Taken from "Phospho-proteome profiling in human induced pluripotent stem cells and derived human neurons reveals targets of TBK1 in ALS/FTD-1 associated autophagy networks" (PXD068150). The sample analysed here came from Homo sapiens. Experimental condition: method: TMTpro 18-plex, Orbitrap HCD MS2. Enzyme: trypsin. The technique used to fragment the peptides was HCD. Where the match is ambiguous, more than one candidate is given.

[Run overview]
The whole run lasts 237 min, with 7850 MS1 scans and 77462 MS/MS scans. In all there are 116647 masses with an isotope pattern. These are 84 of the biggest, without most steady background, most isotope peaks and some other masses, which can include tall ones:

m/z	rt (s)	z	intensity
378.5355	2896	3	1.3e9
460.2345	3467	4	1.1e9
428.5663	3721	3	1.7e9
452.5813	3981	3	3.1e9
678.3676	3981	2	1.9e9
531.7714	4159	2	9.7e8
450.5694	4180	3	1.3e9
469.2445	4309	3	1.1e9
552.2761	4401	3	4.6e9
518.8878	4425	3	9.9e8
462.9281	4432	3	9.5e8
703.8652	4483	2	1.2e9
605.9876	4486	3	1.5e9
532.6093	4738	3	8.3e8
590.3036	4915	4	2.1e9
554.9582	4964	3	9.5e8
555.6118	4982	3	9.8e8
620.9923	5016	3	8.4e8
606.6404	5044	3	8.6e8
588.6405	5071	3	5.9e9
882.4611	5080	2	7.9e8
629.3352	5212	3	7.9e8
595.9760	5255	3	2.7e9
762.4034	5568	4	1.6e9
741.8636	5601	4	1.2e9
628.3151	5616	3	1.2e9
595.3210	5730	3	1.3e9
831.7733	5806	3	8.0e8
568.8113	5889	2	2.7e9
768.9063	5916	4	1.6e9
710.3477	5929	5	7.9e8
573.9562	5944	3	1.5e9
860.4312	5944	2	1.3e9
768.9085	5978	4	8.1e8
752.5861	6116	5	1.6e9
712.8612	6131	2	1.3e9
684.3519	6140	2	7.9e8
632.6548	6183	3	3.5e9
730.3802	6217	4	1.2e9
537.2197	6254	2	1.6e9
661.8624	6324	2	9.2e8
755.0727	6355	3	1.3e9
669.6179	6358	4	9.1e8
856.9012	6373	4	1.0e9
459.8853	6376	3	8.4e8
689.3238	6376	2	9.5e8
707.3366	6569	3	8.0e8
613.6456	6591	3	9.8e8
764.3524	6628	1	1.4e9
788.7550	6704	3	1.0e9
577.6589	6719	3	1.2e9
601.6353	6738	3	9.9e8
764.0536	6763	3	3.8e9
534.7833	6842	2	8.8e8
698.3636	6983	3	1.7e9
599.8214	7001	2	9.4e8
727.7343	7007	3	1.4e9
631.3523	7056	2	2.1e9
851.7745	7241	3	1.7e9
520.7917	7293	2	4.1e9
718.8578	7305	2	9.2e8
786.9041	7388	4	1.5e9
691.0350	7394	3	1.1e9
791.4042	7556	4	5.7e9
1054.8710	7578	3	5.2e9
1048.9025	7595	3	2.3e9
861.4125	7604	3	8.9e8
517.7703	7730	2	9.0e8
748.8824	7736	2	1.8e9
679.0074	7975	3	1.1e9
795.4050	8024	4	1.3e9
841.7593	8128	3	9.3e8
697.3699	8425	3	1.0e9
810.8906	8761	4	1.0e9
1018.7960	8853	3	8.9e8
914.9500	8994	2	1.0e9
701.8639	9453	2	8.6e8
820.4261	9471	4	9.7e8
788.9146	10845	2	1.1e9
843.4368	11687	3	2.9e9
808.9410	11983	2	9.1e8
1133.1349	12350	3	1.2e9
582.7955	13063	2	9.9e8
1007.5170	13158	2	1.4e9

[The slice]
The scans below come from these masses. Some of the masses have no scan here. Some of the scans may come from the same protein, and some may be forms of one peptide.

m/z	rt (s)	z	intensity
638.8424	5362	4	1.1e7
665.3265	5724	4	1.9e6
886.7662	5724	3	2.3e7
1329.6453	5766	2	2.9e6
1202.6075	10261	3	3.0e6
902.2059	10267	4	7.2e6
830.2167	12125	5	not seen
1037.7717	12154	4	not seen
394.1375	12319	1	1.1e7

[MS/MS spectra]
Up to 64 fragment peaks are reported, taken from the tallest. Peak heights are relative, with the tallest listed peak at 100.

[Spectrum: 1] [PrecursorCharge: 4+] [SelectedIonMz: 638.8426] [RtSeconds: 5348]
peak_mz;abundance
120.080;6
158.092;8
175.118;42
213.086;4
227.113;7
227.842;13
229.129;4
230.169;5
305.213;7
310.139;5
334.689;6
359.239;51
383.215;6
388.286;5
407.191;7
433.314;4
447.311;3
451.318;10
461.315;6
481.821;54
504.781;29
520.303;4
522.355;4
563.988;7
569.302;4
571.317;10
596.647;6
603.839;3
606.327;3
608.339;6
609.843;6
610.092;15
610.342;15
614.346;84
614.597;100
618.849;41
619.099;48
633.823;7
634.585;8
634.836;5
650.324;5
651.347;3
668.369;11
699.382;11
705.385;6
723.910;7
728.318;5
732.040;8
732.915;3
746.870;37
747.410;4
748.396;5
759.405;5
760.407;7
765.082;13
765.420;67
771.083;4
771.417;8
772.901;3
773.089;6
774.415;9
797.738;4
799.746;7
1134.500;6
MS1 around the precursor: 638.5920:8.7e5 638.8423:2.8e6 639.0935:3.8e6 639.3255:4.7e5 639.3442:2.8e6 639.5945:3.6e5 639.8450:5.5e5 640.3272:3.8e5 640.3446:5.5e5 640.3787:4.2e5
Assignment: [+304.2071]-RK[+304.2071]S[+79.9663]PEEESRPPPDLAR, firm, 99%
Protein: RNA polymerase II-associated protein 1 (RPAP1, Q9BWH6)
Fragment annotation: 158.092 -> y1-NH3, 175.118 -> y1, 213.086 -> internal PD, 229.129 -> y2-NH3, 305.213 -> tag ion, 310.139 -> internal PPD, 334.689 -> y6++, 359.239 -> y3, 383.215 -> y7++, 407.191 -> internal PPPD, 433.314 -> a1, 447.311 -> b2++, 461.315 -> b1, 481.821 -> b3-H3PO4++, 504.781 -> y9++, 569.302 -> y10++, 571.317 -> y5, 596.647 -> b9+++, 614.346 -> precursor-H3PO4++++, 614.597 -> precursor-H3PO4++++ iso1, 633.823 -> y11++, 634.585 -> precursor-NH3++++, 634.836 -> precursor-NH3++++ iso1, 651.347 -> y6-NH3, 668.369 -> y6, 723.910 -> b7-H3PO4++, 728.318 -> internal PEEESR, 732.040 -> b13+++, 746.870 -> y13++, 747.410 -> y7-H2O, 748.396 -> y7-NH3, 765.420 -> y7, 772.901 -> b7++

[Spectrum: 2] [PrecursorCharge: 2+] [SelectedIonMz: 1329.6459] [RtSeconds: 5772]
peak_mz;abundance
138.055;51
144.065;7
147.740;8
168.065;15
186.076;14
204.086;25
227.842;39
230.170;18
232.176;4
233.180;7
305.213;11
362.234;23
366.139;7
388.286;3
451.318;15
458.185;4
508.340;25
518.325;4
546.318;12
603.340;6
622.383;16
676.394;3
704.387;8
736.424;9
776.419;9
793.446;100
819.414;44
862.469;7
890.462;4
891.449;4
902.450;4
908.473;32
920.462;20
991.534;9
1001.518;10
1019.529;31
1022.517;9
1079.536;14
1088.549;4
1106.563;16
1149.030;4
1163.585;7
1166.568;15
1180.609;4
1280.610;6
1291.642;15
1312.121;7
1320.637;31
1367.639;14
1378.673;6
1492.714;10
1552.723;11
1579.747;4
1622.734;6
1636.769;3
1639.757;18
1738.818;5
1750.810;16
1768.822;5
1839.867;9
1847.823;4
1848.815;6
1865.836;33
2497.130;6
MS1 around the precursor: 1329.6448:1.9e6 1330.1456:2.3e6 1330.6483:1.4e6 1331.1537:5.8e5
Assignment: [+304.2071]-GPSGTDTVSGQSNSGNN[+0.9840]GNNGK[+304.2071], firm, 99%
Protein: Trinucleotide repeat-containing gene 6B protein (TNRC6B, Q9UPQ9)
Fragment annotation: 305.213 -> tag ion, 362.234 -> b1, 451.318 -> y1, 458.185 -> internal PSGTD, 508.340 -> y2, 518.325 -> a3, 546.318 -> b3, 603.340 -> b4, 622.383 -> y3, 676.394 -> a5, 704.387 -> b5, 736.424 -> y4, 776.419 -> y5-NH3, 793.446 -> y5, 819.414 -> b6, 891.449 -> y6-NH3, 902.450 -> b7-H2O, 908.473 -> y6, 920.462 -> b7, 991.534 -> a8, 1001.518 -> b8-H2O, 1019.529 -> b8, 1022.517 -> y7, 1079.536 -> y8, 1088.549 -> b9-H2O, 1106.563 -> b9, 1149.030 -> y21++, 1163.585 -> b10, 1166.568 -> y9, 1280.610 -> y10, 1291.642 -> b11, 1320.637 -> precursor-H2O++, 1367.639 -> y11, 1378.673 -> b12, 1492.714 -> b13, 1552.723 -> y13, 1579.747 -> b14, 1622.734 -> y14-NH3, 1636.769 -> b15, 1639.757 -> y14, 1738.818 -> y15, 1750.810 -> b16, 1839.867 -> y16, 1847.823 -> b17-H2O, 1848.815 -> b17-NH3, 1865.836 -> b17

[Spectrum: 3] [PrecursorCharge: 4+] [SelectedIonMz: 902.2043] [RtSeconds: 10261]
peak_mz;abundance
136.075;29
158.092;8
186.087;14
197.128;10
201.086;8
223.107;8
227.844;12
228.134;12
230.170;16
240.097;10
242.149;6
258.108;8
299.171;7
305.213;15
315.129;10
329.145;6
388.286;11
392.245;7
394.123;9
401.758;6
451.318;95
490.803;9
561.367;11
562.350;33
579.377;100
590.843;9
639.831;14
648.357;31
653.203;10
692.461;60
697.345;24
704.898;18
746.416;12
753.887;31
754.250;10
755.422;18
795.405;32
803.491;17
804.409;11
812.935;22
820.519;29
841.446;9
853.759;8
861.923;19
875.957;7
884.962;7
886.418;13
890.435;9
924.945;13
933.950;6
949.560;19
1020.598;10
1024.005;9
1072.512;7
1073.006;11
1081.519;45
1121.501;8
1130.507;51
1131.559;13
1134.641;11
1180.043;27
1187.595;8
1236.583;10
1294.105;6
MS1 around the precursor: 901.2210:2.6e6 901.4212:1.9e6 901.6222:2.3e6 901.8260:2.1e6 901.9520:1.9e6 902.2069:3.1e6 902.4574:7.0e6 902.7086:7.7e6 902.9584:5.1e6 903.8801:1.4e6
Assignment: [+304.2071]-SS[+79.9663]K[+304.2071]SAEDLTDGSYDDVLNAEQLQK[+304.2071], tentative, 45%; alternatively [+304.2071]-SSK[+304.2071]S[+79.9663]AEDLTDGSYDDVLNAEQLQK[+304.2071], tentative, 45%
Protein: Isoform 2 of Armadillo repeat-containing protein 10 (ARMC10, Q8N2F6-2) (or a close relative)
Fragment annotation under the best match: 136.075 -> imm. Y, 158.092 -> internal NA-CO, 186.087 -> internal NA, 201.086 -> internal AE, 228.134 -> internal LN, 240.097 -> internal EQ-H2O, 242.149 -> internal QL, 258.108 -> internal EQ, 299.171 -> internal LNA, 305.213 -> tag ion, 315.129 -> internal NAE, 329.145 -> internal AEQ, 392.245 -> b1, 394.123 -> internal YDD, 451.318 -> y1, 490.803 -> b4-H3PO4++, 561.367 -> y2-H2O, 562.350 -> y2-NH3, 579.377 -> y2, 590.843 -> b6-H3PO4++, 639.831 -> b6++, 648.357 -> b7-H3PO4++, 692.461 -> y3, 697.345 -> b7++, 704.898 -> b8-H3PO4++, 753.887 -> b8++, 755.422 -> b9-H3PO4++, 795.405 -> b9-H2O++, 803.491 -> y4-NH3, 804.409 -> b9++, 812.935 -> b10-H3PO4++, 820.519 -> y4, 841.446 -> b11-H3PO4++, 861.923 -> b10++, 884.962 -> b12-H3PO4++, 890.435 -> b11++, 924.945 -> b12-H2O++, 933.950 -> b12++, 949.560 -> y5, 1020.598 -> y6, 1024.005 -> b14-H3PO4++, 1081.519 -> b15-H3PO4++, 1121.501 -> b15-H2O++, 1130.507 -> b15++, 1134.641 -> y7, 1180.043 -> b16++, 1187.595 -> b17-H3PO4++, 1236.583 -> b17++

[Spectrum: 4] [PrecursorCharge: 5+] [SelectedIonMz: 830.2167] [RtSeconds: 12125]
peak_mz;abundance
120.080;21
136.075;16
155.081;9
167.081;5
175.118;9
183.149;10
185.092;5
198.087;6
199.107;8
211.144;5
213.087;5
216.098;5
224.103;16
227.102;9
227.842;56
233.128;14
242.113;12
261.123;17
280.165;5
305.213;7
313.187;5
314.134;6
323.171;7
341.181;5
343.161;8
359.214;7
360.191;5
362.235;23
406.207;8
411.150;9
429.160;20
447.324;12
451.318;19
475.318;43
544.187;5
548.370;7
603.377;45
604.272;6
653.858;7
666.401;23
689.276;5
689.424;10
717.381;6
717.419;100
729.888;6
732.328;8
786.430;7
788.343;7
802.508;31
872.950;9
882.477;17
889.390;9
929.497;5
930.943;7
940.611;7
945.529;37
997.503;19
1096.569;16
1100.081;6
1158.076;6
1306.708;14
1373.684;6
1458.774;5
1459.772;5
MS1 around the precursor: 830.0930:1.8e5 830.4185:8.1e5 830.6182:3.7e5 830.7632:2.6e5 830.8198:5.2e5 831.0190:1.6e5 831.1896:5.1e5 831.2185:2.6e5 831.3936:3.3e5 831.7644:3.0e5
Assignment: [+304.2071]-GIQNIDPESDPYVTPGSVLGGTATS[+79.9663]PIVDTDHQLLR, fair, 65%; alternatively [+304.2071]-GIQNIDPESDPYVTPGSVLGGT[+79.9663]ATSPIVDTDHQLLR, speculative, 10%; alternatively [+304.2071]-GIQNIDPESDPYVTPGSVLGGTAT[+79.9663]SPIVDTDHQLLR, speculative, 5%; alternatively [+304.2071]-GIQNIDPESDPYVT[+79.9663]PGSVLGGTATSPIVDTDHQLLR, speculative, 5%
Protein: Trinucleotide repeat-containing gene 6B protein (TNRC6B, Q9UPQ9)
Fragment annotation under the best match: 136.075 -> imm. Y, 155.081 -> internal PG, 175.118 -> y1, 183.149 -> internal PI-CO, 185.092 -> internal DP-CO, 198.087 -> internal GGT-H2O, 199.107 -> internal TP, 211.144 -> internal PI, 213.087 -> internal DP, 216.098 -> internal GGT, 224.103 -> internal PGS-H2O, 227.102 -> internal PE, 233.128 -> internal PY-CO, 242.113 -> internal PGS, 261.123 -> internal PY, 305.213 -> tag ion, 314.134 -> internal PES, 341.181 -> internal PGSV, 343.161 -> internal NID, 360.191 -> internal PYV, 362.235 -> b1, 429.160 -> internal DPES, 447.324 -> a2, 475.318 -> b2, 603.377 -> b3, 653.858 -> y11++, 666.401 -> y5, 689.276 -> internal PESDPY, 689.424 -> a4, 717.419 -> b4, 882.477 -> y7, 930.943 -> y17++, 945.529 -> b6, 997.503 -> y8, 1096.569 -> y9, 1306.708 -> y11, 1373.684 -> b10

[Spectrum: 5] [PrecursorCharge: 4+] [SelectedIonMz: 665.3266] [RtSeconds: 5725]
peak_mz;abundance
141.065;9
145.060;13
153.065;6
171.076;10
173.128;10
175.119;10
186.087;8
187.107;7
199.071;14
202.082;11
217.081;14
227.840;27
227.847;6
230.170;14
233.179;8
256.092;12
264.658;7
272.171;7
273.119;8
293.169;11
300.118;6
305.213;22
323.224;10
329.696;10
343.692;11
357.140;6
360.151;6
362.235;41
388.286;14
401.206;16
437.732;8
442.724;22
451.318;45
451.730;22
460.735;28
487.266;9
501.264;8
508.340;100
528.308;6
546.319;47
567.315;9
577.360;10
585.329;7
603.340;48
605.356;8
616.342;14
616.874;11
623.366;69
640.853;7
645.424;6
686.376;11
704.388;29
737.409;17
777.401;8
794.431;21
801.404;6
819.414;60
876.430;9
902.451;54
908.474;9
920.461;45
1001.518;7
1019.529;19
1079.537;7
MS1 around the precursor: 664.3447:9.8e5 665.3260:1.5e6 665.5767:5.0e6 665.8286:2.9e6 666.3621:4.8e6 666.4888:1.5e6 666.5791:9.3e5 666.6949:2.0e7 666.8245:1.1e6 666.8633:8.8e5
Same neutral mass as scan 2, in a different charge state. A modification may sit on another residue here, which would move the fragments between the two sites. Shared peaks include that scan's b5, b6, b7, b8, y1, y2, y6 and y8.
Assignment: [+304.2071]-GPSGTDTVSGQSNSGNNGNN[+0.9840]GK[+304.2071], firm, 98%
Protein: Trinucleotide repeat-containing gene 6B protein (TNRC6B, Q9UPQ9)
Fragment annotation: 145.060 -> internal SG, 186.087 -> internal GQ, 187.107 -> internal VS, 199.071 -> internal TD-H2O, 202.082 -> internal SN, 217.081 -> internal TD, 273.119 -> internal SGQ, 305.213 -> tag ion, 360.151 -> internal SGQS, 362.235 -> b1, 451.318 -> y1, 508.340 -> y2, 528.308 -> b3-H2O, 546.319 -> b3, 585.329 -> b4-H2O, 603.340 -> b4, 605.356 -> y3-H2O, 623.366 -> y3, 686.376 -> b5-H2O, 704.388 -> b5, 737.409 -> y4, 777.401 -> y5-NH3, 794.431 -> y5, 801.404 -> b6-H2O, 819.414 -> b6, 902.451 -> b7-H2O, 908.474 -> y6, 920.461 -> b7, 1001.518 -> b8-H2O, 1019.529 -> b8, 1079.537 -> y8

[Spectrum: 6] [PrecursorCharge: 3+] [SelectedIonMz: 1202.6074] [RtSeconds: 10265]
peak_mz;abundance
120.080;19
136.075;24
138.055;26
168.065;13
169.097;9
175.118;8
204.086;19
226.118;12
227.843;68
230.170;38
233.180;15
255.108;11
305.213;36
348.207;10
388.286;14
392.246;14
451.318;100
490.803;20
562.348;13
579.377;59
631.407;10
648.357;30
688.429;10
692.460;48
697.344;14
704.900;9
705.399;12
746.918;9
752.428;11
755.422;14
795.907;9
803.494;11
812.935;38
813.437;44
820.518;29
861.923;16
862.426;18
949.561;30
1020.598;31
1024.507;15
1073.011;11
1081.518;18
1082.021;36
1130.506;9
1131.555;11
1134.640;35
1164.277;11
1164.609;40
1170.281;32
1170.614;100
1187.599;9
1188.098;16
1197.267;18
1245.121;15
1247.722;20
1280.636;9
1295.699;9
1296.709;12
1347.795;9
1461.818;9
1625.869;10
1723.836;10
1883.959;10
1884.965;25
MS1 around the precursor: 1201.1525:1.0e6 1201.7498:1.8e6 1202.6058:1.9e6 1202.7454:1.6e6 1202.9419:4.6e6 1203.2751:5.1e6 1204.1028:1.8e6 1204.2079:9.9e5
Assignment: [+304.2071]-SSK[+304.2071]S[+79.9663]AEDLTDGSYDDVLNAEQLQK[+304.2071], tentative, 55%; alternatively [+304.2071]-SS[+79.9663]K[+304.2071]SAEDLTDGSYDDVLNAEQLQK[+304.2071], speculative, 35%; alternatively [+304.2071]-S[+79.9663]SK[+304.2071]SAEDLTDGSYDDVLNAEQLQK[+304.2071], speculative, 5%
Protein: Isoform 2 of Armadillo repeat-containing protein 10 (ARMC10, Q8N2F6-2) (or a close relative)
Fragment annotation under the best match: 136.075 -> imm. Y, 305.213 -> tag ion, 392.246 -> b1, 451.318 -> y1, 490.803 -> b4-H3PO4++, 562.348 -> y2-NH3, 579.377 -> y2, 648.357 -> b7-H3PO4++, 692.460 -> y3, 697.344 -> b7++, 704.900 -> b8-H3PO4++, 705.399 -> b8-H3PO4++ iso1, 755.422 -> b9-H3PO4++, 803.494 -> y4-NH3, 812.935 -> b10-H3PO4++, 813.437 -> b10-H3PO4++ iso1, 820.518 -> y4, 861.923 -> b10++, 862.426 -> b10++ iso1, 949.561 -> y5, 1020.598 -> y6, 1081.518 -> b15-H3PO4++, 1082.021 -> b15-H3PO4++ iso1, 1130.506 -> b15++, 1134.640 -> y7, 1187.599 -> b17-H3PO4++, 1188.098 -> b17-H3PO4++ iso1, 1247.722 -> y8, 1295.699 -> b7-H3PO4, 1296.709 -> b7-H3PO4 iso1, 1461.818 -> y10, 1883.959 -> y14

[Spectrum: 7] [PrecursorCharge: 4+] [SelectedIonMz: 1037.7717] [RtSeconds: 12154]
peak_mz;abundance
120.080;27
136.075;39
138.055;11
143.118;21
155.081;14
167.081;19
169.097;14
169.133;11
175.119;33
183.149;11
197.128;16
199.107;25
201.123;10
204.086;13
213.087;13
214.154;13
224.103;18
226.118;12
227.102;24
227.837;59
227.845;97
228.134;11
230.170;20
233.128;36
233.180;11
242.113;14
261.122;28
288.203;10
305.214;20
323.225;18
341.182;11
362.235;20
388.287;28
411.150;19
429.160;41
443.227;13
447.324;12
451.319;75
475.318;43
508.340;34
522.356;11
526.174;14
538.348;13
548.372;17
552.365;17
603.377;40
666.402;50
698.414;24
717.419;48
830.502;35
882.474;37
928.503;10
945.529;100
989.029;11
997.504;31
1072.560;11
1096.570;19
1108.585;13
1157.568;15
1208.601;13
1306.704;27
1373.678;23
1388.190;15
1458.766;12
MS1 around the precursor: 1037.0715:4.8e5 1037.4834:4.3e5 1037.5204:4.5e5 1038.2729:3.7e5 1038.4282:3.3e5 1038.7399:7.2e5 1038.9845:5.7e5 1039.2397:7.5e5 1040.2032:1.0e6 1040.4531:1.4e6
Assignment: [+304.2071]-GIQNIDPESDPYVTPGSVLGGTATS[+79.9663]PIVDTDHQLLR at M+1, tentative, 60%; alternatively [+304.2071]-GIQNIDPESDPYVTPGS[+79.9663]VLGGTATSPIVDTDHQLLR at M+1, speculative, 10%; alternatively [+304.2071]-GIQNIDPESDPYVTPGSVLGGT[+79.9663]ATSPIVDTDHQLLR at M+1, speculative, 5%; alternatively [+304.2071]-GIQNIDPESDPYVTPGSVLGGTAT[+79.9663]SPIVDTDHQLLR at M+1, speculative, 5%
Protein: Trinucleotide repeat-containing gene 6B protein (TNRC6B, Q9UPQ9)
Fragment annotation under the best match: 136.075 -> imm. Y, 175.119 -> y1, 224.103 -> internal PGS-H2O, 228.134 -> internal LGG, 242.113 -> internal PGS, 288.203 -> y2, 305.214 -> tag ion, 341.182 -> internal PGSV, 362.235 -> b1, 429.160 -> internal DPES, 447.324 -> a2, 475.318 -> b2, 603.377 -> b3, 666.402 -> y5, 717.419 -> b4, 830.502 -> b5, 882.474 -> y7, 928.503 -> b6-NH3, 945.529 -> b6, 997.504 -> y8, 1096.570 -> y9, 1108.585 -> y22-H3PO4++, 1157.568 -> y22++, 1306.704 -> y11, 1373.678 -> b10

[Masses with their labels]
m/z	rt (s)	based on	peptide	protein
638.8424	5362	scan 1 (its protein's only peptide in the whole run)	[+304.2071]-RK[+304.2071]S[+79.9663]PEEESRPPPDLAR	RPAP1 (rests on one peptide)
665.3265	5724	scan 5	[+304.2071]-GPSGTDTVSGQSNSGNNGNN[+0.9840]GK[+304.2071]	TNRC6B
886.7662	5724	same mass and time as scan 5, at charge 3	[+304.2071]-GPSGTDTVSGQSNSGNNGNN[+0.9840]GK[+304.2071]	TNRC6B
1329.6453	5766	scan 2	[+304.2071]-GPSGTDTVSGQSNSGNN[+0.9840]GNNGK[+304.2071]	TNRC6B
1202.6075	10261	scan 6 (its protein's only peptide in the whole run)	[+304.2071]-SSK[+304.2071]S[+79.9663]AEDLTDGSYDDVLNAEQLQK[+304.2071] (site uncertain)	ARMC10 (or a close relative) (rests on one peptide)
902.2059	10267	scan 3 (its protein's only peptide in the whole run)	[+304.2071]-SS[+79.9663]K[+304.2071]SAEDLTDGSYDDVLNAEQLQK[+304.2071] (site uncertain)	ARMC10 (or a close relative) (rests on one peptide)
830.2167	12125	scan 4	[+304.2071]-GIQNIDPESDPYVTPGSVLGGTATS[+79.9663]PIVDTDHQLLR (site uncertain)	TNRC6B
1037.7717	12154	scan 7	[+304.2071]-GIQNIDPESDPYVTPGSVLGGTATS[+79.9663]PIVDTDHQLLR at M+1 (site uncertain)	TNRC6B
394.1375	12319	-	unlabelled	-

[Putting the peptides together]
- Scans 2, 4, 5 and 7: 2 peptides of Trinucleotide repeat-containing gene 6B protein (TNRC6B, Q9UPQ9). These scans cover residues 430-451 and 1488-1523 of its 1833 residues.